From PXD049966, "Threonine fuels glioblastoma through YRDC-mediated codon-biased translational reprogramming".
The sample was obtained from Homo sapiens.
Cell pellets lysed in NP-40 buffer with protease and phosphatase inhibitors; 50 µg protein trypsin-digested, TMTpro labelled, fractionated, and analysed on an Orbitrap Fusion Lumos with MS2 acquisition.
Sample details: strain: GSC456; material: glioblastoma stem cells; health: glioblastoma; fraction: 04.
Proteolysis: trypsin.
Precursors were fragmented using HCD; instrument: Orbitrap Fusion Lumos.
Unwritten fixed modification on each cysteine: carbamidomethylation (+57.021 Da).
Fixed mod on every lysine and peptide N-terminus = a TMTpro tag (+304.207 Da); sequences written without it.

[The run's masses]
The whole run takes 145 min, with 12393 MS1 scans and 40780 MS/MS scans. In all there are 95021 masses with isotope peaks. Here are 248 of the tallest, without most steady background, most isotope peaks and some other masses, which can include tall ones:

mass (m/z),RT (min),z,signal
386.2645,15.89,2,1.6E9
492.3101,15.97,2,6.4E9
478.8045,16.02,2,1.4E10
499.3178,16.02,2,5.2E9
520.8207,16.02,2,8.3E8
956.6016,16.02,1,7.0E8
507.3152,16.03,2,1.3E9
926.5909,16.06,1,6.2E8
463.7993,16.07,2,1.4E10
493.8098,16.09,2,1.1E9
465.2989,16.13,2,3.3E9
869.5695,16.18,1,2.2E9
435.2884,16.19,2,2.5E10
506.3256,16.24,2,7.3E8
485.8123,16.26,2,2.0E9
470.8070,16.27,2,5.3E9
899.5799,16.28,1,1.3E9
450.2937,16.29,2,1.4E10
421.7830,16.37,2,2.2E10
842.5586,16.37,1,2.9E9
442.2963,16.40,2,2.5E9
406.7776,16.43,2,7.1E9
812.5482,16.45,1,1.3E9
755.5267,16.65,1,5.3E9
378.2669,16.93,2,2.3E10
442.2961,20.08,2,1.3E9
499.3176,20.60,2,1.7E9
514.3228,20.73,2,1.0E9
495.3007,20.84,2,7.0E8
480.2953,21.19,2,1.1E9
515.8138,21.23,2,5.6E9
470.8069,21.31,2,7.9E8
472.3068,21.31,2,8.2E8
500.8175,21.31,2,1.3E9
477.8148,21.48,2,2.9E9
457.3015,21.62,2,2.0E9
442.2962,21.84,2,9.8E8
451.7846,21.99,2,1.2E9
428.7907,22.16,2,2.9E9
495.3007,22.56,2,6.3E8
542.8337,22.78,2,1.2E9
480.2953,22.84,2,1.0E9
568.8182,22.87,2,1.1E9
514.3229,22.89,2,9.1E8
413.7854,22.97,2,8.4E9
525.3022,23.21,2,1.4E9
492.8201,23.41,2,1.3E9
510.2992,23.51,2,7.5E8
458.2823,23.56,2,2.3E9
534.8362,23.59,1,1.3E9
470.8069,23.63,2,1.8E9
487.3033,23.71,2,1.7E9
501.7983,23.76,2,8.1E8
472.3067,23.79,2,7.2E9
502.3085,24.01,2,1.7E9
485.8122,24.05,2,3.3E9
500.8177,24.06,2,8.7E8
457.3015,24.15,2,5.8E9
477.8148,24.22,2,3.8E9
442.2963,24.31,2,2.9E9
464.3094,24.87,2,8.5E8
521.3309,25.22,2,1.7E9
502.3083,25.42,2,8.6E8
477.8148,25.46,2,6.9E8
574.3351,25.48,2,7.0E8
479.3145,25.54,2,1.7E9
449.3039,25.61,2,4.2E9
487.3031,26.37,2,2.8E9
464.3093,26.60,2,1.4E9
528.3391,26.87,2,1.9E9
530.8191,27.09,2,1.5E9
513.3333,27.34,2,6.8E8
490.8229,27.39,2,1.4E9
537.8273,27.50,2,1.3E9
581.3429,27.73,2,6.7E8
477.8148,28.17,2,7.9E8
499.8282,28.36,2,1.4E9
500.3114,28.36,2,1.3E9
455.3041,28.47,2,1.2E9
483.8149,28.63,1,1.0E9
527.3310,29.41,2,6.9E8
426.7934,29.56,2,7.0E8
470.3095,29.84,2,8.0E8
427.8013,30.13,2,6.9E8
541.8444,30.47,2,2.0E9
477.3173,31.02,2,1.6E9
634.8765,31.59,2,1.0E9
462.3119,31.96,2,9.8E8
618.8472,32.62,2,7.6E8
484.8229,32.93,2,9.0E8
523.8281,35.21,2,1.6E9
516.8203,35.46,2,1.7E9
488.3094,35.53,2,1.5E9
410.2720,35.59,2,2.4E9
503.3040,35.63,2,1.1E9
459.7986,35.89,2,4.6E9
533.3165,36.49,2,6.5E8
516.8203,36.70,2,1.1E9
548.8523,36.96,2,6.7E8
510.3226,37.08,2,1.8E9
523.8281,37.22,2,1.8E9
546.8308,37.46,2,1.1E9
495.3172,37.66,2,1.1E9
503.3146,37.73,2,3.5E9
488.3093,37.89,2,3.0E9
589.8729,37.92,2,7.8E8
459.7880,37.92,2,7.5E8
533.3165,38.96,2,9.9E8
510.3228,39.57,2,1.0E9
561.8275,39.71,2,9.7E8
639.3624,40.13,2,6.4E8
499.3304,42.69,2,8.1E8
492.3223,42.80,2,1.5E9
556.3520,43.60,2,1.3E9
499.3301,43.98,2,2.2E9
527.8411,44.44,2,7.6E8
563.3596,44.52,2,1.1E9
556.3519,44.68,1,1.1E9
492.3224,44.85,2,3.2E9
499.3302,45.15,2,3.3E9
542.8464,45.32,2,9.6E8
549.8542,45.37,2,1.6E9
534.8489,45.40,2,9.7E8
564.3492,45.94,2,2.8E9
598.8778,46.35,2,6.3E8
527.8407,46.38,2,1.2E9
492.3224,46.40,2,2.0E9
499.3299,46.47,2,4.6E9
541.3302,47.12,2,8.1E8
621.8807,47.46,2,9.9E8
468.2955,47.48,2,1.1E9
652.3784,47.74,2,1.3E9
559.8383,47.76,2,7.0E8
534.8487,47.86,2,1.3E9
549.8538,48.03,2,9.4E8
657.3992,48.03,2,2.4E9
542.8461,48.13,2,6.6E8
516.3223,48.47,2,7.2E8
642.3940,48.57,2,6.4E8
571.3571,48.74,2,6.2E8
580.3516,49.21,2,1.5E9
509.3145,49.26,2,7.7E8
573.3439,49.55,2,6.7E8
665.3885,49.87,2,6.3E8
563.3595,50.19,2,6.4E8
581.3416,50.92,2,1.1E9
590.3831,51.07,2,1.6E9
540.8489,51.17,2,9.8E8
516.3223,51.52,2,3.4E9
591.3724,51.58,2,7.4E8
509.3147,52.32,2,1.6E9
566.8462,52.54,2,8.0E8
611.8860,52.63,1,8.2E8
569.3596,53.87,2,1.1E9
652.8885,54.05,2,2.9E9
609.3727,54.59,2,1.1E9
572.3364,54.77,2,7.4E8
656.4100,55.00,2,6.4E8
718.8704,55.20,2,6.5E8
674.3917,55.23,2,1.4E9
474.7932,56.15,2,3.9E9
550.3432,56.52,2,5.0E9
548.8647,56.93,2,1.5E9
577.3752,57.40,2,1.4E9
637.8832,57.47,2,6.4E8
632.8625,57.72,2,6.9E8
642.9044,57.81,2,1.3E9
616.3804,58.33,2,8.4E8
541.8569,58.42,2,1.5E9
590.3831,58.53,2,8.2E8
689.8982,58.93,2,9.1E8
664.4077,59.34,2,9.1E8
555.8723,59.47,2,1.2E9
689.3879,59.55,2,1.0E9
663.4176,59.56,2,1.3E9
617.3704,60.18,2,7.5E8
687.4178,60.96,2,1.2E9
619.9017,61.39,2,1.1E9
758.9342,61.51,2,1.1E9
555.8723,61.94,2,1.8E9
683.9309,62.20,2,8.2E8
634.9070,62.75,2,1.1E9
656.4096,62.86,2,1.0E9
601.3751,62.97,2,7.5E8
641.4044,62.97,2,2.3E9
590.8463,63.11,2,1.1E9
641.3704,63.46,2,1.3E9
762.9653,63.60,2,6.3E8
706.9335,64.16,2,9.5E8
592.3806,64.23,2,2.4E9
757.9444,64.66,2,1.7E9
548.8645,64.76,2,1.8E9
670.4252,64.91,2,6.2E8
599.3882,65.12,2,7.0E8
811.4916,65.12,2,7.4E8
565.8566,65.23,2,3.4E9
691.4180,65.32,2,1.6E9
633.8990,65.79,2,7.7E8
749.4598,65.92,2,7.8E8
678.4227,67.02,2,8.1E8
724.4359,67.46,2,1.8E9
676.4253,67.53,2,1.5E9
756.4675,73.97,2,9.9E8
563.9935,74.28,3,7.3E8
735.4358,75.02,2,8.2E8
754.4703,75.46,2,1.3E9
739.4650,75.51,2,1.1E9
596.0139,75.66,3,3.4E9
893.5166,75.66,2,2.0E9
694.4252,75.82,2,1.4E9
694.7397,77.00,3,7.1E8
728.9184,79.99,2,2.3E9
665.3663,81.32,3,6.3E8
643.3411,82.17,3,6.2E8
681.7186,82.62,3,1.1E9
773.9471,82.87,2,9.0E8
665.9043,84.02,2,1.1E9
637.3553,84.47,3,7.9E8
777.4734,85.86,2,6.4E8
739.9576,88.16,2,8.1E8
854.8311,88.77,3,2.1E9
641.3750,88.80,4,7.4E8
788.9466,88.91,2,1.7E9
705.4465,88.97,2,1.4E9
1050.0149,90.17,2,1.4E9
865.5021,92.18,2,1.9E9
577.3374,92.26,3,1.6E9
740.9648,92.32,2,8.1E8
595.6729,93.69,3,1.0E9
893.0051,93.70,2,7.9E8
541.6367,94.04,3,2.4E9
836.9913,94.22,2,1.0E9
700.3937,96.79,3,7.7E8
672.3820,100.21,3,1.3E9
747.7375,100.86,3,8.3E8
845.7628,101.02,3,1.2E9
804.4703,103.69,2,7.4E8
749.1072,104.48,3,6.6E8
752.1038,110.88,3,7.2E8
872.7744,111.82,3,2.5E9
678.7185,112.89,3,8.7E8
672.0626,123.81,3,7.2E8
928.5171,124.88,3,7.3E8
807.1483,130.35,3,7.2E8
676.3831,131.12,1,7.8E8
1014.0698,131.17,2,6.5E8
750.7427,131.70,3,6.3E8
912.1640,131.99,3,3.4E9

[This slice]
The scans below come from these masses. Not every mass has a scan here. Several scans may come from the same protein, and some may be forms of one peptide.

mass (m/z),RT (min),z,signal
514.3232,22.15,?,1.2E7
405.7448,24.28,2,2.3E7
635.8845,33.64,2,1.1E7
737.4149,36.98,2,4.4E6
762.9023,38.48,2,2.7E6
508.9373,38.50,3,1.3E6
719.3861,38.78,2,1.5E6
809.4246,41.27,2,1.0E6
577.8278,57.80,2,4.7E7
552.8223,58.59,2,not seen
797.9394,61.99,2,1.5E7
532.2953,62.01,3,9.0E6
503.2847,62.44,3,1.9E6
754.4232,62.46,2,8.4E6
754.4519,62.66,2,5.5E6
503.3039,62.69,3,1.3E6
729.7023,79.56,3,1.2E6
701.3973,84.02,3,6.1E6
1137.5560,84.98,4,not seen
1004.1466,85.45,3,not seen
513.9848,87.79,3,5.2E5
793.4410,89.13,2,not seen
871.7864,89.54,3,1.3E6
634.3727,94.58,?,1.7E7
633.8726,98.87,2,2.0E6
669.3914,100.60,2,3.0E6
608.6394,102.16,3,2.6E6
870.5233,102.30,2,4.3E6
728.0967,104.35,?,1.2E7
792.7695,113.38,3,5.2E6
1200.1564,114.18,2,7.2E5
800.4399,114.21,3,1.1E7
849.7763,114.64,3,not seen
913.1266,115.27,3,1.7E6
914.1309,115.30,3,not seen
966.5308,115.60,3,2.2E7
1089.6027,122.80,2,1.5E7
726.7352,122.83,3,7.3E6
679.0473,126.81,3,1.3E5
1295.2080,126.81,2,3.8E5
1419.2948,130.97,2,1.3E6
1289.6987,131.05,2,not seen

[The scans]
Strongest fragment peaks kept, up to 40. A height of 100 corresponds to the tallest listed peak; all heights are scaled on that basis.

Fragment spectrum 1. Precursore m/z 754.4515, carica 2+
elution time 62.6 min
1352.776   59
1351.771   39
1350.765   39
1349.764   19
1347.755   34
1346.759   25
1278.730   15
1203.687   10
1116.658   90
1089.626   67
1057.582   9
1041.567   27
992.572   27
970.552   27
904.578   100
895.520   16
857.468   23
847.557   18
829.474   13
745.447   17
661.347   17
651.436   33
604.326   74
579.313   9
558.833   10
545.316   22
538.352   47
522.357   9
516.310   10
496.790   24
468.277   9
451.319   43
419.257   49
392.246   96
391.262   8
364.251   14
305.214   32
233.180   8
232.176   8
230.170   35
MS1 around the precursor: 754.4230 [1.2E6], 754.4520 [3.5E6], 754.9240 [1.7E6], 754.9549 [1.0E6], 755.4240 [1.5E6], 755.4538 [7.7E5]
Best match: SPDGPVLSK 0.99
Source protein: Tetratricopeptide repeat protein 28 (TTC28, Q96AY4)
Annotation: 451.32 y1 +K, 538.35 y2 +S, 651.44 y3 +L, 847.56 y5 +PV, 904.58 y6 +G, 1116.66 y8 +PD, 558.83 y8(2+), 392.25 b1 +S, 604.33 b3 +PD, 661.35 b4 +G, 857.47 b6 +PV, 970.55 b7 +L, 1057.58 b8 +S, 364.25 a1, 829.47 a6, 745.45 prec-18(2+), 579.31 internal-PDGPVL, 305.21 cleaved tag

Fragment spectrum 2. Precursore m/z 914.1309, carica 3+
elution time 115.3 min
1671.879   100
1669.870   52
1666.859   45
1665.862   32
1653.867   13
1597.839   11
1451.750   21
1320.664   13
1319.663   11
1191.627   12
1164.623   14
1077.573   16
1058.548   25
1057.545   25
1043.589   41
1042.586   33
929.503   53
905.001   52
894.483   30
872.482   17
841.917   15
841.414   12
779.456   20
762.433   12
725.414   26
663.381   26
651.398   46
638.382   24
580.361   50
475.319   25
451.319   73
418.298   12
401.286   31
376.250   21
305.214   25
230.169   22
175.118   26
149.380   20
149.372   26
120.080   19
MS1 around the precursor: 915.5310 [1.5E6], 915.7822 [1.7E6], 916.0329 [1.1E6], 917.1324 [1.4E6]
Best match: GIYSFGLM(ox)ETNFYDQAEK picked at isotope +3 0.98
Source protein: Tetratricopeptide repeat protein 38 (TTC38, Q5R3I4)
Annotation: 451.32 y1 +K, 580.36 y2 +E, 651.40 y3 +A, 779.46 y4 +Q, 894.48 y5 +D, 1057.55 y6 +Y, 475.32 b2 +GI, 638.38 b3 +Y, 725.41 b4 +S, 872.48 b5 +F, 929.50 b6 +G, 1042.59 b7 +L, 762.43 y4-17, 120.08 imm. F, 305.21 cleaved tag, 1043.59 b7 isotope, 1058.55 y6 isotope

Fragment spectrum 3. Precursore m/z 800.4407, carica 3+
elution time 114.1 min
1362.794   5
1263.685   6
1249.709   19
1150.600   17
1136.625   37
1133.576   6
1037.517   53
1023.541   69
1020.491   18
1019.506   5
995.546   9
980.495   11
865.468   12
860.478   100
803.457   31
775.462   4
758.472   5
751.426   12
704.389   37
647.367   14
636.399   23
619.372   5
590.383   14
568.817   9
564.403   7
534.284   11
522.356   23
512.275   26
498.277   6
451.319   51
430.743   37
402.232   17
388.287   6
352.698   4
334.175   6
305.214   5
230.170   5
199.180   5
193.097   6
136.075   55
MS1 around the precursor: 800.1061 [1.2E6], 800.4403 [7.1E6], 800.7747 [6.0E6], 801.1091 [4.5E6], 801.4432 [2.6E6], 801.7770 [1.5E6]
Best match: NDLGVGYLLIGDNDNAK 0.99
Source protein: Aspartyl/asparaginyl beta-hydroxylase (ASPH, Q12797)
Annotation: 451.32 y1 +K, 522.36 y2 +A, 636.40 y3 +N, 751.43 y4 +D, 865.47 y5 +N, 980.50 y6 +D, 1037.52 y7 +G, 1150.60 y8 +I, 1263.69 y9 +L, 534.28 b2 +ND, 647.37 b3 +L, 704.39 b4 +G, 803.46 b5 +V, 860.48 b6 +G, 1023.54 b7 +Y, 1136.63 b8 +L, 1249.71 b9 +L, 1362.79 b10 +I, 1019.51 y7-18, 1020.49 y7-17, 1133.58 y8-17, 619.37 a3, 775.46 a5, 995.55 a7, 334.18 internal-GYL, 136.08 imm. Y, 305.21 cleaved tag

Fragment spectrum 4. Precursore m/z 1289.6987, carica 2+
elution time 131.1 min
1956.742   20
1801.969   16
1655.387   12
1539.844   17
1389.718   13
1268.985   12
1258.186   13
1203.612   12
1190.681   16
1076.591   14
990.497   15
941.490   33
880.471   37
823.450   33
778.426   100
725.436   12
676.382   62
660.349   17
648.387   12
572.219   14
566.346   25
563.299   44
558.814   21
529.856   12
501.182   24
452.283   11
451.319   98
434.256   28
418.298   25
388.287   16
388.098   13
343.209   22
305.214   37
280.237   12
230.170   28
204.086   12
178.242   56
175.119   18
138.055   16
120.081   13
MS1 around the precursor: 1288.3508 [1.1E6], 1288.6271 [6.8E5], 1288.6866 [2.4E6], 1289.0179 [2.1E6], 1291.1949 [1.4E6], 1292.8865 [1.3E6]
Best match: EEIFGPVLSVYVYPDDK 0.99
Source protein: Delta-1-pyrroline-5-carboxylate dehydrogenase, mitochondrial (ALDH4A1, P30038)
Annotation: 451.32 y1 +K, 566.35 y2 +D, 778.43 y4 +PD, 941.49 y5 +Y, 1203.61 y7 +YV, 1389.72 y9 +SV, 434.26 b1 +E, 563.30 b2 +E, 676.38 b3 +I, 823.45 b4 +F, 880.47 b5 +G, 1076.59 b7 +PV, 648.39 a3, 120.08 imm. F, 305.21 cleaved tag

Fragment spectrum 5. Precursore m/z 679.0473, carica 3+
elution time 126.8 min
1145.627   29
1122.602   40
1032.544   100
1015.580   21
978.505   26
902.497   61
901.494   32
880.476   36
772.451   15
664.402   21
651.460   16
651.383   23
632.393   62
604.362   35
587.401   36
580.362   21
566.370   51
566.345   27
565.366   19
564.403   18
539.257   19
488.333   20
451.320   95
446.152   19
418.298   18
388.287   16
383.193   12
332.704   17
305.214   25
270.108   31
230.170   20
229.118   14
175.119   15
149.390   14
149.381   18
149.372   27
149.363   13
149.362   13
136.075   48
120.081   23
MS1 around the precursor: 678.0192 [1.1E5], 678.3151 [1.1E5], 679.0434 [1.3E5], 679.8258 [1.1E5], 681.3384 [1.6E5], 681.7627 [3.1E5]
Best match: M(ox)LVTDLEYALDK 0.90
Source protein: Nonsense-mediated mRNA decay factor SMG7 (SMG7, Q92540)
Annotation: 451.32 y1 +K, 566.35 y2 +D, 664.40 b3 +M(ox)LV, 880.48 b5 +TD, 1122.60 b7 +LE, 136.08 imm. Y, 305.21 cleaved tag

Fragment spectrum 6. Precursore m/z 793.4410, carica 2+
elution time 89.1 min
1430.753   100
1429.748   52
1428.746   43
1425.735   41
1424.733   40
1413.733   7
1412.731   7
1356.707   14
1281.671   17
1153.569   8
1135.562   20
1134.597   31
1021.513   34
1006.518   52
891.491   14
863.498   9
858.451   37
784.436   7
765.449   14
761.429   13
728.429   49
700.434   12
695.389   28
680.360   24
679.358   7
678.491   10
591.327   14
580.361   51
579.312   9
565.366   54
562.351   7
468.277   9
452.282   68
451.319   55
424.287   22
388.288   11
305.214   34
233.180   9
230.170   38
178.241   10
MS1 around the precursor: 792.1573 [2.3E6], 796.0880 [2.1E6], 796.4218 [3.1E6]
Best match: FLYYDEK 0.99
Source protein: Hypoxia-inducible factor 1-alpha inhibitor (HIF1AN, Q9NWT6)
Annotation: 451.32 y1 +K, 580.36 y2 +E, 695.39 y3 +D, 858.45 y4 +Y, 1021.51 y5 +Y, 1134.60 y6 +L, 452.28 b1 +F, 565.37 b2 +L, 728.43 b3 +Y, 891.49 b4 +Y, 1006.52 b5 +D, 1135.56 b6 +E, 562.35 y2-18, 424.29 a1, 700.43 a3, 863.50 a4, 784.44 prec-18(2+), 305.21 cleaved tag

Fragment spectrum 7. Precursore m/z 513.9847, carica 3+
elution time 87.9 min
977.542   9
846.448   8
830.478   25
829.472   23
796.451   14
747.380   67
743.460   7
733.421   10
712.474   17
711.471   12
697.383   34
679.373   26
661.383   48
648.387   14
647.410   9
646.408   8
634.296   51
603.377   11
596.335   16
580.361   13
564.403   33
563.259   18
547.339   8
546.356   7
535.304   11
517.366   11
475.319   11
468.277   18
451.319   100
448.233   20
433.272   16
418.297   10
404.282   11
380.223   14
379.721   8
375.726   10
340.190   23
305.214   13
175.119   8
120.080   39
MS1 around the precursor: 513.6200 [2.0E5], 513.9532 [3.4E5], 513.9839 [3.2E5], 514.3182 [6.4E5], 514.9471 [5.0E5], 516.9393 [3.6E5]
Best match: QLDPAFIK 0.99
Source protein: 3-mercaptopyruvate sulfurtransferase (MPST, P25325)
Annotation: 451.32 y1 +K, 564.40 y2 +I, 711.47 y3 +F, 433.27 b1 +Q, 546.36 b2 +L, 661.38 b3 +D, 829.47 b5 +PA, 120.08 imm. F, 305.21 cleaved tag

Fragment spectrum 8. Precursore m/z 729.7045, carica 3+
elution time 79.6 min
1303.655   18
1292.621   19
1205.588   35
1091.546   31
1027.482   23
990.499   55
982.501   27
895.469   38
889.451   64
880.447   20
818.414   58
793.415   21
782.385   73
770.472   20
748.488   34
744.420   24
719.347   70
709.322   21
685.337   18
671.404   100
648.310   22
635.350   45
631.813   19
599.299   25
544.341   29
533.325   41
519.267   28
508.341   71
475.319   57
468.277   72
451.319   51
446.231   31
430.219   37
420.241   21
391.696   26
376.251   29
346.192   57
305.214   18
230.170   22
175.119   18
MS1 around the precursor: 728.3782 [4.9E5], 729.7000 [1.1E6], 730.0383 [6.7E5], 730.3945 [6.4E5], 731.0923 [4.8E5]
Best match: YPNNSM(ox)FNEVYGK 0.99
Source protein: Nonsense-mediated mRNA decay factor SMG7 (SMG7, Q92540)
Annotation: 451.32 y1 +K, 508.34 y2 +G, 671.40 y3 +Y, 770.47 y4 +V, 468.28 b1 +Y, 793.42 b4 +PNN, 880.45 b5 +S, 1027.48 b6 +M(ox), 305.21 cleaved tag

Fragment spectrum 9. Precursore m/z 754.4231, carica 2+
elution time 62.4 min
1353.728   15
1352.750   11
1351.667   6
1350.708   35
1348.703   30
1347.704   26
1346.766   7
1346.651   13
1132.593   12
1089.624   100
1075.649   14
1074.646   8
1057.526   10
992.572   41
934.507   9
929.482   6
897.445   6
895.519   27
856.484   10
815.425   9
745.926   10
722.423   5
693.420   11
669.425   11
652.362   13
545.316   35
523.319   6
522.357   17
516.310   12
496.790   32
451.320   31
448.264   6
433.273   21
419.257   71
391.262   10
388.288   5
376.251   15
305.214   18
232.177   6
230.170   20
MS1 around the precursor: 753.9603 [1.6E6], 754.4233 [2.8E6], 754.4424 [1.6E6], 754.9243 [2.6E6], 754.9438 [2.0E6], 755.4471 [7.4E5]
Best match: AFEYGGQK 0.99
Source protein: Delta-1-pyrroline-5-carboxylate dehydrogenase, mitochondrial (ALDH4A1, P30038)
Annotation: 451.32 y1 +K, 693.42 y4 +GGQ, 856.48 y5 +Y, 1132.59 y7 +FE, 376.25 b1 +A, 523.32 b2 +F, 652.36 b3 +E, 815.43 b4 +Y, 1057.53 b7 +GGQ, 305.21 cleaved tag

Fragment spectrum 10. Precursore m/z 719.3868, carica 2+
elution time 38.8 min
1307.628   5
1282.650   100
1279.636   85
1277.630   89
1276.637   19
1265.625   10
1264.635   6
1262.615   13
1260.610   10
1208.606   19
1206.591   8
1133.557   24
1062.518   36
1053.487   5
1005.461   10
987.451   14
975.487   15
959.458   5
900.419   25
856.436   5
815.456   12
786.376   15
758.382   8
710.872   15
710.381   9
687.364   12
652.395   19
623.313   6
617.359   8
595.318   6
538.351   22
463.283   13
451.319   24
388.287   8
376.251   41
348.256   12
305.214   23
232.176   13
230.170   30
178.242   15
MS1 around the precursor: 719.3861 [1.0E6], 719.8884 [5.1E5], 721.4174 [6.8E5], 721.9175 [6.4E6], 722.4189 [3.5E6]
Best match: ASCYNSK 0.99
Source protein: Trimethyllysine dioxygenase, mitochondrial (TMLHE, Q9NVH6)
Annotation: 451.32 y1 +K, 538.35 y2 +S, 652.40 y3 +N, 815.46 y4 +Y, 975.49 y5 +C, 1062.52 y6 +S, 376.25 b1 +A, 463.28 b2 +S, 623.31 b3 +C, 786.38 b4 +Y, 900.42 b5 +N, 987.45 b6 +S, 348.26 a1, 595.32 a3, 758.38 a4, 959.46 a6, 710.38 prec-18(2+), 710.87 prec-17(2+), 305.21 cleaved tag

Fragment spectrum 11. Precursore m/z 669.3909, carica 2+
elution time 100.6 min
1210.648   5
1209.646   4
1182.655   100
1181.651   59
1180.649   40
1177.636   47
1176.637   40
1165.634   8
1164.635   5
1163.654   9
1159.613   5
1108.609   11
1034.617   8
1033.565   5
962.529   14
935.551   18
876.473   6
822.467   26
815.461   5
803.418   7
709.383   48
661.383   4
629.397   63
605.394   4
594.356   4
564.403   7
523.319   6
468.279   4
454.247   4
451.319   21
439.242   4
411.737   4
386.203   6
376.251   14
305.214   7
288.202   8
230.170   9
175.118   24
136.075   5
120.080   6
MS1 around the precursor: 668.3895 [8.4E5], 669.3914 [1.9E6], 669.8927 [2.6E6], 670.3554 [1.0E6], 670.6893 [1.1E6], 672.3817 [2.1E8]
Best match: AFADLLVER 0.99
Source protein: Tetratricopeptide repeat protein 28 (TTC28, Q96AY4)
Annotation: 175.12 y1 +R, 629.40 y5, 815.46 y7 +AD, 962.53 y8 +F, 376.25 b1 +A, 523.32 b2 +F, 594.36 b3 +A, 709.38 b4 +D, 822.47 b5 +L, 935.55 b6 +L, 1034.62 b7 +V, 1163.65 b8 +E, 386.20 y3-17, 120.08 imm. F, 305.21 cleaved tag

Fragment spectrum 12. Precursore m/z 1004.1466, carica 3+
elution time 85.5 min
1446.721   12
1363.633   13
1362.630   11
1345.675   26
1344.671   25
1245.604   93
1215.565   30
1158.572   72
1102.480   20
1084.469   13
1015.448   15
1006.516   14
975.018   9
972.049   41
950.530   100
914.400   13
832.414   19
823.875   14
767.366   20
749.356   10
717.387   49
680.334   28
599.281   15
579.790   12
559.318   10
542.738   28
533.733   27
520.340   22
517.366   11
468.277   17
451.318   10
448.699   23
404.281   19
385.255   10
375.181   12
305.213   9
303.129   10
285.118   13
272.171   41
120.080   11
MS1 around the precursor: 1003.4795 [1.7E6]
Best match: SCQSM(ox)TSLFSNTVSPTQDGTSSLPR picked at isotope +2 0.95
Source protein: Tetratricopeptide repeat protein 28 (TTC28, Q96AY4)
Annotation: 272.17 y2 +PR, 385.26 y3 +L, 559.32 y5 +SS, 717.39 y7 +GT, 832.41 y8 +D, 1158.57 y11 +PTQ, 579.79 y11(2+), 1245.60 y12 +S, 1344.67 y13 +V, 680.33 b3 +SCQ, 767.37 b4 +S, 914.40 b5 +M(ox), 1015.45 b6 +T, 1102.48 b7 +S, 1215.57 b8 +L, 1362.63 b9 +F, 749.36 b4-18, 1084.47 b7-18, 285.12 internal-SNT-18, 303.13 internal-SNT, 120.08 imm. F, 305.21 cleaved tag, 1345.68 y13 isotope, 1363.63 b9 isotope

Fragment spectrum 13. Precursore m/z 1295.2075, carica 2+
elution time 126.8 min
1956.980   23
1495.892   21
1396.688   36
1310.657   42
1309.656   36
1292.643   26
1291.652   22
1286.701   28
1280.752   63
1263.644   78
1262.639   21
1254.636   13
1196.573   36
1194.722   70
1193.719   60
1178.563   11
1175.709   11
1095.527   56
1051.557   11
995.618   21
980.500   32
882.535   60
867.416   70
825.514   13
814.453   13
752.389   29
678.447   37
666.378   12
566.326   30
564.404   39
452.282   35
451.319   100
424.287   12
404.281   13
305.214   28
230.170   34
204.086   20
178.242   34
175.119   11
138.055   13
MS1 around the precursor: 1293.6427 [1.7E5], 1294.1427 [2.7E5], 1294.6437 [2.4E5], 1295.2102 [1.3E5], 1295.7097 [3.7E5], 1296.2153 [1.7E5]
Best match: FNGEDIDTISPTLGFNIK 0.99
Source protein: ADP-ribosylation factor-like protein 2 (ARL2, P36404)
Annotation: 451.32 y1 +K, 564.40 y2 +I, 678.45 y3 +N, 825.51 y4 +F, 882.54 y5 +G, 995.62 y6 +L, 1193.72 y8 +PT, 1280.75 y9 +S, 452.28 b1 +F, 566.33 b2 +N, 752.39 b4 +GE, 867.42 b5 +D, 980.50 b6 +I, 1095.53 b7 +D, 1196.57 b8 +T, 1309.66 b9 +I, 1396.69 b10 +S, 1175.71 y8-18, 1178.56 b8-18, 1291.65 b9-18, 424.29 a1, 1286.70 prec-17(2+), 305.21 cleaved tag, 1194.72 y8 isotope, 1310.66 b9 isotope

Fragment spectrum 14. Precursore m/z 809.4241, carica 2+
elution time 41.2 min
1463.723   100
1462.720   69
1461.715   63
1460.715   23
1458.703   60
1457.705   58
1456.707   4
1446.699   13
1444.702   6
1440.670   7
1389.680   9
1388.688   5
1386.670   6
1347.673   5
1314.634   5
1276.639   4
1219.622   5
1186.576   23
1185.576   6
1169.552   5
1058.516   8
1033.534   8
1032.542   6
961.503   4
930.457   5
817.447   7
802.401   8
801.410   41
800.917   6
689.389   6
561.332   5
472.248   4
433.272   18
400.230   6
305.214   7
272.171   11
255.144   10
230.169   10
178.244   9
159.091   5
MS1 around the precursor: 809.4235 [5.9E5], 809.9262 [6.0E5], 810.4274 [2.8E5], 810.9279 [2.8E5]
Best match: QQQQSGAWGAPR 0.99
Source protein: Leucine-rich repeat and calponin homology domain-containing protein 4 (LRCH4, O75427)
Annotation: 272.17 y2 +PR, 400.23 y4 +GA, 801.41 y8, 1185.58 y11 +QQQ, 433.27 b1 +Q, 561.33 b2 +Q, 689.39 b3 +Q, 817.45 b4 +Q, 961.50 b6 +SG, 1032.54 b7 +A, 255.14 y2-17, 800.92 prec-17(2+), 159.09 imm. W, 305.21 cleaved tag

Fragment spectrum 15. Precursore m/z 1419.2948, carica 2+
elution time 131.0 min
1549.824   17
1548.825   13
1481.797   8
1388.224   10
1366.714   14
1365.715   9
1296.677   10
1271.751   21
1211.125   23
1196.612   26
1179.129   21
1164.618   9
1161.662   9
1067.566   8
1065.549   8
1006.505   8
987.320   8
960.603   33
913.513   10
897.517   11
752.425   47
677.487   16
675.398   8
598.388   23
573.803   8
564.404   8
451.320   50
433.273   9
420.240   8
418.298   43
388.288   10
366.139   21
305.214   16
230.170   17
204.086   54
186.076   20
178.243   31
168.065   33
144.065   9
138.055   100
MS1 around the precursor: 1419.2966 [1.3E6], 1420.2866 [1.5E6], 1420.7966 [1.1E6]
Best match: GAIETYQEVASLPDVPADLLK 0.99
Source protein: Aspartyl/asparaginyl beta-hydroxylase (ASPH, Q12797)
Annotation: 451.32 y1 +K, 564.40 y2 +L, 677.49 y3 +L, 960.60 y6 +PAD, 1271.75 y9 +PDV, 433.27 b2 +GA, 675.40 b4 +IE, 1067.57 b7 +TYQ, 1196.61 b8 +E, 1366.71 b10 +VA, 1548.83 b12-18, 305.21 cleaved tag, 1549.82 b12-18 isotope

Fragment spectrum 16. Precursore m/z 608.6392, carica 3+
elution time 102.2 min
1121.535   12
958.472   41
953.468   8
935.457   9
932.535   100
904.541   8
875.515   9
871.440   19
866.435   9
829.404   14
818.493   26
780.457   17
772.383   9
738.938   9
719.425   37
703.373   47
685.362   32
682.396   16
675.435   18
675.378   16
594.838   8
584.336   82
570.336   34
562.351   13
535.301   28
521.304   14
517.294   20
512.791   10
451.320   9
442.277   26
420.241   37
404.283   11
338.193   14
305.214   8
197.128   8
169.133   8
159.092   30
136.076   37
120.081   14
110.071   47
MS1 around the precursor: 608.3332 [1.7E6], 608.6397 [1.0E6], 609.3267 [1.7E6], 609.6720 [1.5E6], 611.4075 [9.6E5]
Best match: DPWYSWDQPGLR 0.99
Source protein: NADH dehydrogenase [ubiquinone] 1 beta subcomplex subunit 8, mitochondrial (NDUFB8, O95169)
Annotation: 442.28 y4, 570.34 y5 +Q, 685.36 y6 +D, 871.44 y7 +W, 958.47 y8 +S, 1121.54 y9 +Y, 420.24 b1 +D, 517.29 b2 +P, 703.37 b3 +W, 866.44 b4 +Y, 953.47 b5 +S, 935.46 b5-18, 675.38 a3, 136.08 imm. Y, 159.09 imm. W, 305.21 cleaved tag

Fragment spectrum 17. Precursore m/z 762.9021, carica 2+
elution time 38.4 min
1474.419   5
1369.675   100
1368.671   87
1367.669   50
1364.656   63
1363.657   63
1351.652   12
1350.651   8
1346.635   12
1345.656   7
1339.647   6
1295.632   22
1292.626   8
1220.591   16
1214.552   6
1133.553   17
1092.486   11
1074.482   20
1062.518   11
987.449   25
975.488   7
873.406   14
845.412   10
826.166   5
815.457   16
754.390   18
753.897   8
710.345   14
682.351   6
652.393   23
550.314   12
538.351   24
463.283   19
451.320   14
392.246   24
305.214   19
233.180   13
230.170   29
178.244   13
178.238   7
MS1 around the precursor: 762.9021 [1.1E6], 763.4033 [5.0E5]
Compared with scan 10, the neutral mass is about 87.03 Da heavier. The peaks in common include scan 10's y1, y2, y3, y4, y5 and y6. Moved by the same mass: that scan's b1 to 463.28 (b2 here), b2 to 550.31 (b3 here), b3 to 710.35 (b4 here), b4 to 873.41 (b5 here), b5 to 987.45 (b6 here).
Best match: SASCYNSK 0.99
Source protein: Trimethyllysine dioxygenase, mitochondrial (TMLHE, Q9NVH6)
Annotation: 451.32 y1 +K, 538.35 y2 +S, 652.39 y3 +N, 815.46 y4 +Y, 975.49 y5 +C, 1062.52 y6 +S, 1133.55 y7 +A, 392.25 b1 +S, 463.28 b2 +A, 550.31 b3 +S, 710.35 b4 +C, 873.41 b5 +Y, 987.45 b6 +N, 1074.48 b7 +S, 682.35 a4, 845.41 a5, 753.90 prec-18(2+), 754.39 prec-17(2+), 305.21 cleaved tag

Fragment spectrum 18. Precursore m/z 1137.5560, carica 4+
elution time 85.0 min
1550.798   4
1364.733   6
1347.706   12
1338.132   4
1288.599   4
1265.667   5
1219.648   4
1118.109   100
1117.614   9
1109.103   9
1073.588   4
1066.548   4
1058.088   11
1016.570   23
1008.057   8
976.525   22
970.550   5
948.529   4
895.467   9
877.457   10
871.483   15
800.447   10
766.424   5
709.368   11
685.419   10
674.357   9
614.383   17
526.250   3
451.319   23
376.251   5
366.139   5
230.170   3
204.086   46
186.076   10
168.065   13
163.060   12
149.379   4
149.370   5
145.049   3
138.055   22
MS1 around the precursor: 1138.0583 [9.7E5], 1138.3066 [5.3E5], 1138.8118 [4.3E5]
Best match: STSEPAVPPEEAEPHTEPEEQVPVEAEPQNIEDEAK 0.90
Source protein: Aspartyl/asparaginyl beta-hydroxylase (ASPH, Q12797)
Annotation: 451.32 y1 +K, 766.42 y4 +DEA, 895.47 y5 +E, 1347.71 y9, 674.36 y9(2+), 709.37 b4, 877.46 b6 +PA, 976.53 b7 +V, 1073.59 b8 +P, 1288.60 b21(2+), 1338.13 b22(2+) +V, 948.53 a7, 526.25 internal-PVEAE

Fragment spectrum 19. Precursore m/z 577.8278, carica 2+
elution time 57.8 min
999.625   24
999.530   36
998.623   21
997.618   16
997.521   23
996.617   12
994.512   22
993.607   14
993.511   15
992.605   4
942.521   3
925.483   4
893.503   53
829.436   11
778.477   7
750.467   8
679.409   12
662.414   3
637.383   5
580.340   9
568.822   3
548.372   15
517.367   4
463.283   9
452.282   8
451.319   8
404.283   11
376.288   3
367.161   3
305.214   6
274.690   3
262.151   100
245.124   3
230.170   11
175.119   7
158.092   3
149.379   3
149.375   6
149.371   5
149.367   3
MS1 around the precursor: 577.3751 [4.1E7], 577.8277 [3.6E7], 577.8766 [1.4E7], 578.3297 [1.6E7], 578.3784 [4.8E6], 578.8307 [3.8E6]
Best match: FQVVDSR 0.99
Source protein: 3-mercaptopyruvate sulfurtransferase (MPST, P25325)
Annotation: 175.12 y1 +R, 262.15 y2 +S, 452.28 b1 +F, 580.34 b2 +Q, 679.41 b3 +V, 778.48 b4 +V, 893.50 b5 +D, 158.09 y1-17, 245.12 y2-17, 568.82 prec-18(2+), 305.21 cleaved tag

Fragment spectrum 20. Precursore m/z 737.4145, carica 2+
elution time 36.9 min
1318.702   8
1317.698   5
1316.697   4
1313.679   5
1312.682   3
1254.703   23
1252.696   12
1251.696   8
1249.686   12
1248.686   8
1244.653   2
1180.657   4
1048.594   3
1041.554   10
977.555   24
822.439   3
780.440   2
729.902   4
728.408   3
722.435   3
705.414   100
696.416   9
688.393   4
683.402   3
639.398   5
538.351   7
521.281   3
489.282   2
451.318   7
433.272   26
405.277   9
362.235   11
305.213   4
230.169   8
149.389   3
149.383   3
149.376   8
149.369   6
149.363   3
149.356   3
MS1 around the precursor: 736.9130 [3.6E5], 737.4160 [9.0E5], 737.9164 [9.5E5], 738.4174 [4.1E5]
Best match: GAPGTM(ox)TSK 0.99
Source protein: Tetratricopeptide repeat protein 28 (TTC28, Q96AY4)
Annotation: 451.32 y1 +K, 538.35 y2 +S, 639.40 y3 +T, 1041.55 y7, 521.28 y7(2+), 362.24 b1 +G, 433.27 b2 +A, 688.39 b5 +PGT, 722.44 y4-64, 977.56 y7-64, 489.28 y7-64(2+), 1048.59 y8-64, 405.28 a2, 705.41 prec-64(2+), 728.41 prec-18(2+), 305.21 cleaved tag

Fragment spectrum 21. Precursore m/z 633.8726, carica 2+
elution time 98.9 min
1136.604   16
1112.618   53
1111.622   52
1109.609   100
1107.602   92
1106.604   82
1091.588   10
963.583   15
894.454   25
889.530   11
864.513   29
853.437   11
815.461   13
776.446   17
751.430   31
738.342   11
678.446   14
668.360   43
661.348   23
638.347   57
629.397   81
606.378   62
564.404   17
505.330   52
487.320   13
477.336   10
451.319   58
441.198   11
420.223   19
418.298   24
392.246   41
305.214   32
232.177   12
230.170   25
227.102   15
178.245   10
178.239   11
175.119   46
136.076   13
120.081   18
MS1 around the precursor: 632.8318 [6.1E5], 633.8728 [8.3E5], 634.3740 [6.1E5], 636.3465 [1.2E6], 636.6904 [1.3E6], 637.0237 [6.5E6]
Relative to scan 11, the neutral mass is about 71.04 Da lighter. Recurring here: scan 11's y1, y5 and y7. Moved by the same mass: that scan's b4 to 638.35 (b3 here), b5 to 751.43 (b4 here), b6 to 864.51 (b5 here), b7 to 963.58 (b6 here).
Best match: FADLLVER 0.99
Source protein: Tetratricopeptide repeat protein 28 (TTC28, Q96AY4)
Annotation: 175.12 y1 +R, 629.40 y5, 815.46 y7 +AD, 638.35 b3 +FAD, 751.43 b4 +L, 864.51 b5 +L, 963.58 b6 +V, 120.08 imm. F, 305.21 cleaved tag

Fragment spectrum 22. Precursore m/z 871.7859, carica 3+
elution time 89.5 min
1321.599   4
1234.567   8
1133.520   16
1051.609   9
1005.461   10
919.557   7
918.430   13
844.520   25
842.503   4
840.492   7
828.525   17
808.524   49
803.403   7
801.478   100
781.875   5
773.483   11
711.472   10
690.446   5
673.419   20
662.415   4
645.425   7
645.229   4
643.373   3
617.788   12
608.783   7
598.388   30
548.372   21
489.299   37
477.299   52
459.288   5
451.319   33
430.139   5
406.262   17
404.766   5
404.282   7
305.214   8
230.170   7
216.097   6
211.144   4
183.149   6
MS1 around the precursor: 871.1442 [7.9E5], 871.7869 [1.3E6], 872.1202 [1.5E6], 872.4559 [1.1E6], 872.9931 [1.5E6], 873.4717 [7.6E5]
Best match: PSPGCDSQTSQLDQPLFK 0.99
Source protein: Tetratricopeptide repeat protein 28 (TTC28, Q96AY4)
Annotation: 451.32 y1 +K, 598.39 y2 +F, 711.47 y3 +L, 808.52 y4 +P, 404.77 y4(2+), 1051.61 y6 +DQ, 489.30 b2 +PS, 643.37 b4 +PG, 803.40 b5 +C, 918.43 b6 +D, 1005.46 b7 +S, 1133.52 b8 +Q, 1234.57 b9 +T, 1321.60 b10 +S, 919.56 y5-17, 430.14 internal-PGCD, 645.23 internal-PGCDSQ, 305.21 cleaved tag

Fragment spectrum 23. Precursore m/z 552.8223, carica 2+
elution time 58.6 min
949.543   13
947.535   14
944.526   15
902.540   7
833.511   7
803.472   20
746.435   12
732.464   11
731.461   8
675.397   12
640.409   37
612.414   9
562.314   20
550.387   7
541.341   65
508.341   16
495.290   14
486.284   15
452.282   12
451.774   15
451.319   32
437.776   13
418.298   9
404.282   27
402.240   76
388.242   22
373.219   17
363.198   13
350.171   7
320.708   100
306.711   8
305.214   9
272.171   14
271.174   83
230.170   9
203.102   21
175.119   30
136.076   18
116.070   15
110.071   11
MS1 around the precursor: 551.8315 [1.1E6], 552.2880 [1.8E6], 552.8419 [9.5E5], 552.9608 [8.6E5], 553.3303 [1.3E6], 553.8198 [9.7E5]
Best match: VHVYVSP 0.95
Source protein: Sulfite oxidase, mitochondrial (SUOX, P51687)
Annotation: 116.07 y1 +P, 203.10 y2 +S, 404.28 b1 +V, 541.34 b2 +H, 640.41 b3 +V, 803.47 b4 +Y, 402.24 b4(2+), 902.54 b5 +V, 451.77 b5(2+), 495.29 b6(2+) +S, 486.28 b6-18(2+), 612.41 a3, 350.17 internal-YVS, 110.07 imm. H, 136.08 imm. Y, 305.21 cleaved tag

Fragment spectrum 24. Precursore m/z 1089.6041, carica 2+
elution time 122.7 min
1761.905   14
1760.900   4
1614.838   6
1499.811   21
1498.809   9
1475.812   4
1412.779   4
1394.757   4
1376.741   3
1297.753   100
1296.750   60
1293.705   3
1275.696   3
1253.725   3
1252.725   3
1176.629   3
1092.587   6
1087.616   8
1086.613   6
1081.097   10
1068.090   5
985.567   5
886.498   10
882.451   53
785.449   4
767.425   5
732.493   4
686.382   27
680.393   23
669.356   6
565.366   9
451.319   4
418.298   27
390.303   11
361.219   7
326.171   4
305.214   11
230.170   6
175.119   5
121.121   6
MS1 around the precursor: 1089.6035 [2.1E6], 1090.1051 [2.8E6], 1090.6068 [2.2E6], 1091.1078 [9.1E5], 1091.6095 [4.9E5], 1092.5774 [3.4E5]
Best match: LFDSDPITVTVPVEVSR 0.99
Source protein: Clusterin (CLU, P10909)
Annotation: 175.12 y1 +R, 361.22 y3 +VS, 686.38 y6 +PVE, 785.45 y7 +V, 886.50 y8 +T, 985.57 y9 +V, 1086.61 y10 +T, 1296.75 y12 +PI, 1498.81 y14 +SD, 1760.90 y16 +FD, 418.30 b1 +L, 565.37 b2 +F, 680.39 b3 +D, 767.43 b4 +S, 882.45 b5 +D, 1092.59 b7 +PI, 669.36 y6-17, 1394.76 y13-17, 390.30 a1, 1081.10 prec-17(2+), 326.17 internal-DPI, 305.21 cleaved tag, 1087.62 y10 isotope

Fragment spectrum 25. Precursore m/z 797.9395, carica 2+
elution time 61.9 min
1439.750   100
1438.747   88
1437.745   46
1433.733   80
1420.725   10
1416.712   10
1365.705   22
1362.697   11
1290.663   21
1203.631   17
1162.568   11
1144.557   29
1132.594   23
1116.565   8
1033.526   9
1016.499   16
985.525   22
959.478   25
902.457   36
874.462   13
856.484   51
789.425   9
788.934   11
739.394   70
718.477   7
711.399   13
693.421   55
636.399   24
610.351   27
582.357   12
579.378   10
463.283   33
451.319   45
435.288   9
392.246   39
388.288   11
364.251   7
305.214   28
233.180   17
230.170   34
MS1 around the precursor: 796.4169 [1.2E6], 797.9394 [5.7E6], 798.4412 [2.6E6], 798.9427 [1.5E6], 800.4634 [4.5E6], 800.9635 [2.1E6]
Compared with scan 9, the neutral mass is about 87.03 Da heavier. Shared peaks include that scan's y1, y4, y5 and y7. Shifted by that mass: that scan's b1 to 463.28 (b2 here), b2 to 610.35 (b3 here), b3 to 739.39 (b4 here), b4 to 902.46 (b5 here), b7 to 1144.56 (b8 here).
Best match: SAFEYGGQK 0.99
Source protein: Delta-1-pyrroline-5-carboxylate dehydrogenase, mitochondrial (ALDH4A1, P30038)
Annotation: 451.32 y1 +K, 579.38 y2 +Q, 636.40 y3 +G, 693.42 y4 +G, 856.48 y5 +Y, 985.53 y6 +E, 1132.59 y7 +F, 1203.63 y8 +A, 392.25 b1 +S, 463.28 b2 +A, 610.35 b3 +F, 739.39 b4 +E, 902.46 b5 +Y, 959.48 b6 +G, 1016.50 b7 +G, 1144.56 b8 +Q, 364.25 a1, 435.29 a2, 582.36 a3, 711.40 a4, 874.46 a5, 1116.57 a8, 788.93 prec-18(2+), 789.43 prec-17(2+), 305.21 cleaved tag

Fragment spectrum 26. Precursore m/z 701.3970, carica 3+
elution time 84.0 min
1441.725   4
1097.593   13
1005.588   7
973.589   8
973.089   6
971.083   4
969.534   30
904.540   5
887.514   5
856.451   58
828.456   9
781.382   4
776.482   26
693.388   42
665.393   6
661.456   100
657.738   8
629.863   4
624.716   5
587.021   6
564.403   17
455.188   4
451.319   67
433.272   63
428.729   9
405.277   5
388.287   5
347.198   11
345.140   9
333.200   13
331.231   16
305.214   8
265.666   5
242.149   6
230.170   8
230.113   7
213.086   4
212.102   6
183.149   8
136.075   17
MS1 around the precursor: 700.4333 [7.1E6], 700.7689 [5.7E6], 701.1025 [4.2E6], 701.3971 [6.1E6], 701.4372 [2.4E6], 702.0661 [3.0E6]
Best match: QPYYLQTQDPIK 0.99
Source protein: Nonsense-mediated mRNA decay factor SMG7 (SMG7, Q92540)
Annotation: 451.32 y1 +K, 564.40 y2 +I, 661.46 y3 +P, 331.23 y3(2+), 776.48 y4 +D, 904.54 y5 +Q, 1005.59 y6 +T, 433.27 b1 +Q, 693.39 b3 +PY, 856.45 b4 +Y, 969.53 b5 +L, 1097.59 b6 +Q, 1441.73 b9 +TQD, 887.51 y5-17, 405.28 a1, 665.39 a3, 828.46 a4, 212.10 internal-QT-18, 213.09 internal-DP, 230.11 internal-QT, 242.15 internal-LQ, 345.14 internal-TQD, 136.08 imm. Y, 305.21 cleaved tag

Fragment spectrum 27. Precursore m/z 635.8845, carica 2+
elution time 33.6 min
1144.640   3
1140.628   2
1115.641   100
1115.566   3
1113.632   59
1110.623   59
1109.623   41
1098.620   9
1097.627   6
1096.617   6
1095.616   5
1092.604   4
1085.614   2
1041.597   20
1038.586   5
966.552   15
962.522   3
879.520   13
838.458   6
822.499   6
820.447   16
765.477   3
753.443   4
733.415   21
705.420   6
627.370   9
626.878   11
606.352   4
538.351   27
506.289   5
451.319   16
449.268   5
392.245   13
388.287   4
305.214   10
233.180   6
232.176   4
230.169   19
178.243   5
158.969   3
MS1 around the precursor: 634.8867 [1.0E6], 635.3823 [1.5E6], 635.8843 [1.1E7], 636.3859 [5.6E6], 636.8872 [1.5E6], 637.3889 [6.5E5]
Best match: SGGQVSK 0.98
Source protein: Tetratricopeptide repeat protein 28 (TTC28, Q96AY4)
Annotation: 451.32 y1 +K, 538.35 y2 +S, 765.48 y4 +QV, 822.50 y5 +G, 879.52 y6 +G, 392.25 b1 +S, 449.27 b2 +G, 506.29 b3 +G, 733.42 b5 +QV, 820.45 b6 +S, 705.42 a5, 626.88 prec-18(2+), 627.37 prec-17(2+), 305.21 cleaved tag

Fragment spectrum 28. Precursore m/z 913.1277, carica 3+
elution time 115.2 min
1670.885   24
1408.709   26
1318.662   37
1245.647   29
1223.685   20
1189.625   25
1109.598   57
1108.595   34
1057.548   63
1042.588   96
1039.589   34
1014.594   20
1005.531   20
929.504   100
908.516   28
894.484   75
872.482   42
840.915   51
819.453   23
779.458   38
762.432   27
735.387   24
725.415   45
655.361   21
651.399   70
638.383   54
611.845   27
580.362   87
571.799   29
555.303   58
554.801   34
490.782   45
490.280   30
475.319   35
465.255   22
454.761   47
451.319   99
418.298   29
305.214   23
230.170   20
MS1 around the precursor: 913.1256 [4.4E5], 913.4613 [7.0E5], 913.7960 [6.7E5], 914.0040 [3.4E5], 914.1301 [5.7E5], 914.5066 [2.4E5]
Best match: GIYSFGLM(ox)ETNFYDQAEK 0.99
Source protein: Tetratricopeptide repeat protein 38 (TTC38, Q5R3I4)
Annotation: 451.32 y1 +K, 580.36 y2 +E, 651.40 y3 +A, 779.46 y4 +Q, 894.48 y5 +D, 1057.55 y6 +Y, 475.32 b2 +GI, 638.38 b3 +Y, 725.42 b4 +S, 872.48 b5 +F, 929.50 b6 +G, 1042.59 b7 +L, 1189.63 b8 +M(ox), 1318.66 b9 +E, 762.43 y4-17, 1014.59 a7, 305.21 cleaved tag

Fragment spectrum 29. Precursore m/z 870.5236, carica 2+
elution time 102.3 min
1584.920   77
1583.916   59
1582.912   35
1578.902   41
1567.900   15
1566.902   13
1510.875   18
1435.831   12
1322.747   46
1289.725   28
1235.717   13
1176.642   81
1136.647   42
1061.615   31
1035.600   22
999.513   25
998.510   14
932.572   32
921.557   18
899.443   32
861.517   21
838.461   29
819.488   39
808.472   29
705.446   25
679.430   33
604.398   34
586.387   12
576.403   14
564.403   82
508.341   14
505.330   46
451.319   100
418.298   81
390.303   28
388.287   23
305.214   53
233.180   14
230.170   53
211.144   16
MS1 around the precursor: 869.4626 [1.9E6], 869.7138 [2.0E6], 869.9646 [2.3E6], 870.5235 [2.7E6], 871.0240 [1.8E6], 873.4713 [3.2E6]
Best match: LSVTNLEDLK 0.99
Source protein: Diacylglycerol lipase-beta (DAGLB, Q8NCG7)
Annotation: 451.32 y1 +K, 564.40 y2 +L, 679.43 y3 +D, 808.47 y4 +E, 921.56 y5 +L, 1035.60 y6 +N, 1136.65 y7 +T, 1235.72 y8 +V, 1322.75 y9 +S, 418.30 b1 +L, 505.33 b2 +S, 604.40 b3 +V, 705.45 b4 +T, 819.49 b5 +N, 932.57 b6 +L, 1061.62 b7 +E, 1176.64 b8 +D, 1289.73 b9 +L, 586.39 b3-18, 390.30 a1, 576.40 a3, 861.52 prec-18(2+), 305.21 cleaved tag

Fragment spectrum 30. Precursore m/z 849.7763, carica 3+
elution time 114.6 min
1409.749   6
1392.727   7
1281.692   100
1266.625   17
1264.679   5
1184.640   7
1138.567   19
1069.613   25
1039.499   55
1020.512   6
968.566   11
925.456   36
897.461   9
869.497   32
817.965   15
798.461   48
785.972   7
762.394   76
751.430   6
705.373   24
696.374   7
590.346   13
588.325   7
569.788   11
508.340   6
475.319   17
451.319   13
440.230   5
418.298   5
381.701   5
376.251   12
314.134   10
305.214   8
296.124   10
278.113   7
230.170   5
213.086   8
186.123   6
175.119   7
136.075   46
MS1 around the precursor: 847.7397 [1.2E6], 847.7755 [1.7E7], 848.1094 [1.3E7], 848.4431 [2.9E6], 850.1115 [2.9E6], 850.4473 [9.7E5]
Best match: AVDDGYNVQPDTVAPIWNLR 0.99
Source protein: Sulfite oxidase, mitochondrial (SUOX, P51687)
Annotation: 175.12 y1 +R, 588.33 y4 +WNL, 798.46 y6 +PI, 869.50 y7 +A, 968.57 y8 +V, 1069.61 y9 +T, 1184.64 y10 +D, 1281.69 y11 +P, 1409.75 y12 +Q, 376.25 b1 +A, 475.32 b2 +V, 590.35 b3 +D, 705.37 b4 +D, 762.39 b5 +G, 925.46 b6 +Y, 1039.50 b7 +N, 1138.57 b8 +V, 1266.63 b9 +Q, 1392.73 y12-17, 696.37 y12-18(2+), 897.46 a6, 213.09 internal-PD, 278.11 internal-YN, 296.12 internal-PDT-18, 314.13 internal-PDT, 136.08 imm. Y, 305.21 cleaved tag

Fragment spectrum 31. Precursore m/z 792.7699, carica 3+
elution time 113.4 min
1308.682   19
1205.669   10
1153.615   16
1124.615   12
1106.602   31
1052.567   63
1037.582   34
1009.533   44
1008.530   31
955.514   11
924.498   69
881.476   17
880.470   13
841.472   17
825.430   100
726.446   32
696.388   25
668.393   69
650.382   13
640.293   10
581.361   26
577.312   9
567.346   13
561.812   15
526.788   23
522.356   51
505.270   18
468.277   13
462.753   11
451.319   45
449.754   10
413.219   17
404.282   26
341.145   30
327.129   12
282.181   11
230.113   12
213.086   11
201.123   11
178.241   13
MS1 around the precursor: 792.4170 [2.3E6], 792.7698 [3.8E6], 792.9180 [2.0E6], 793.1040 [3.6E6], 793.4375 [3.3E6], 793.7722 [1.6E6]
Best match: VYEEVLSVTPNDGFAK 0.99
Source protein: Aspartyl/asparaginyl beta-hydroxylase (ASPH, Q12797)
Annotation: 451.32 y1 +K, 522.36 y2 +A, 726.45 y4 +GF, 841.47 y5 +D, 955.51 y6 +N, 1052.57 y7 +P, 526.79 y7(2+), 1153.62 y8 +T, 577.31 y8(2+), 404.28 b1 +V, 567.35 b2 +Y, 696.39 b3 +E, 825.43 b4 +E, 924.50 b5 +V, 1037.58 b6 +L, 1124.62 b7 +S, 1106.60 b7-18, 1205.67 b8-18, 668.39 a3, 201.12 internal-LS, 327.13 internal-PND

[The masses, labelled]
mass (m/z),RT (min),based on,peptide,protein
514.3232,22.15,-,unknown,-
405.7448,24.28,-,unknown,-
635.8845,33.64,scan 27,SGGQVSK,TTC28
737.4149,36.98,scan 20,GAPGTM(ox)TSK,TTC28
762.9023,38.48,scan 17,SASCYNSK,TMLHE
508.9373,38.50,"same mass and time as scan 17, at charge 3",SASCYNSK,TMLHE
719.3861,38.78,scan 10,ASCYNSK,TMLHE
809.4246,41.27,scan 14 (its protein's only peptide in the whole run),QQQQSGAWGAPR,LRCH4 (rests on one peptide)
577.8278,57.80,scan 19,FQVVDSR,MPST
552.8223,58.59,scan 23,VHVYVSP,SUOX
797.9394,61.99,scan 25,SAFEYGGQK,ALDH4A1
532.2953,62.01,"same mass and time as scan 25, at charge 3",SAFEYGGQK,ALDH4A1
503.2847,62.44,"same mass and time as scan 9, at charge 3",AFEYGGQK,ALDH4A1
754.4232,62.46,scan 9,AFEYGGQK,ALDH4A1
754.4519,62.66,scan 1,SPDGPVLSK,TTC28
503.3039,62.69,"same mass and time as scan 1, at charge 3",SPDGPVLSK,TTC28
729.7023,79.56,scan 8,YPNNSM(ox)FNEVYGK,SMG7
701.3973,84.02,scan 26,QPYYLQTQDPIK,SMG7
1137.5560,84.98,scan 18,STSEPAVPPEEAEPHTEPEEQVPVEAEPQNIEDEAK,ASPH
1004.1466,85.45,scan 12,SCQSM(ox)TSLFSNTVSPTQDGTSSLPR picked at isotope +2,TTC28
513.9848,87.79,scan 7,QLDPAFIK,MPST
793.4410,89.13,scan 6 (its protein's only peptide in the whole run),FLYYDEK,HIF1AN (rests on one peptide)
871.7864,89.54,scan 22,PSPGCDSQTSQLDQPLFK,TTC28
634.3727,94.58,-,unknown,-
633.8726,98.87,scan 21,FADLLVER,TTC28
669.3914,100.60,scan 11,AFADLLVER,TTC28
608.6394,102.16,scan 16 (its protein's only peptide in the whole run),DPWYSWDQPGLR,NDUFB8 (rests on one peptide)
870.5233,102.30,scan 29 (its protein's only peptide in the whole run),LSVTNLEDLK,DAGLB (rests on one peptide)
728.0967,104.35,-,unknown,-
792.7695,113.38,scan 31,VYEEVLSVTPNDGFAK,ASPH
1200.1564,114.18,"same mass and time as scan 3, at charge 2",NDLGVGYLLIGDNDNAK,ASPH
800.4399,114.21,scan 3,NDLGVGYLLIGDNDNAK,ASPH
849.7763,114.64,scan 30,AVDDGYNVQPDTVAPIWNLR,SUOX
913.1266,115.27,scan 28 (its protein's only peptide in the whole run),GIYSFGLM(ox)ETNFYDQAEK,TTC38 (rests on one peptide)
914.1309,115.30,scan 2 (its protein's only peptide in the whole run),GIYSFGLM(ox)ETNFYDQAEK picked at isotope +3,TTC38 (rests on one peptide)
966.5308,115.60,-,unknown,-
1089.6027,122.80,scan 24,LFDSDPITVTVPVEVSR,CLU
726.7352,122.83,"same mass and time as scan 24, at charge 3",LFDSDPITVTVPVEVSR,CLU
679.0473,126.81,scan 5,M(ox)LVTDLEYALDK,SMG7
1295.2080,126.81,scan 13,FNGEDIDTISPTLGFNIK,ARL2
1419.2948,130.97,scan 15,GAIETYQEVASLPDVPADLLK,ASPH
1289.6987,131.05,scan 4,EEIFGPVLSVYVYPDDK,ALDH4A1

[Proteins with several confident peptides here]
- Scans 1, 11, 12, 20, 21, 22 and 27: 7 peptides of Tetratricopeptide repeat protein 28 (TTC28, Q96AY4). These scans cover residues 47-55, 1199-1207, 1359-1383, 2183-2189, 2270-2287 and 2380-2388 of its 2481 residues.
- Scans 3, 15, 18 and 31: 4 peptides of Aspartyl/asparaginyl beta-hydroxylase (ASPH, Q12797). These scans cover residues 113-148, 400-420, 458-474 and 476-491 of its 758 residues.
- Scans 4, 9 and 25: 3 peptides of Delta-1-pyrroline-5-carboxylate dehydrogenase, mitochondrial (ALDH4A1, P30038). These scans cover residues 339-347 and 446-462 of its 563 residues.
- Scans 5, 8 and 26: 3 peptides of Nonsense-mediated mRNA decay factor SMG7 (SMG7, Q92540). These scans cover residues 43-54, 818-829 and 944-956 of its 1137 residues.
- Scans 7 and 19: 2 peptides of 3-mercaptopyruvate sulfurtransferase (MPST, P25325). These scans cover residues 157-164 and 178-184 of its 297 residues.
- Scans 10 and 17: 2 peptides of Trimethyllysine dioxygenase, mitochondrial (TMLHE, Q9NVH6). These scans cover residues 82-89 of its 421 residues.
- Scans 23 and 30: 2 peptides of Sulfite oxidase, mitochondrial (SUOX, P51687). These scans cover residues 510-529 and 539-545 of its 545 residues.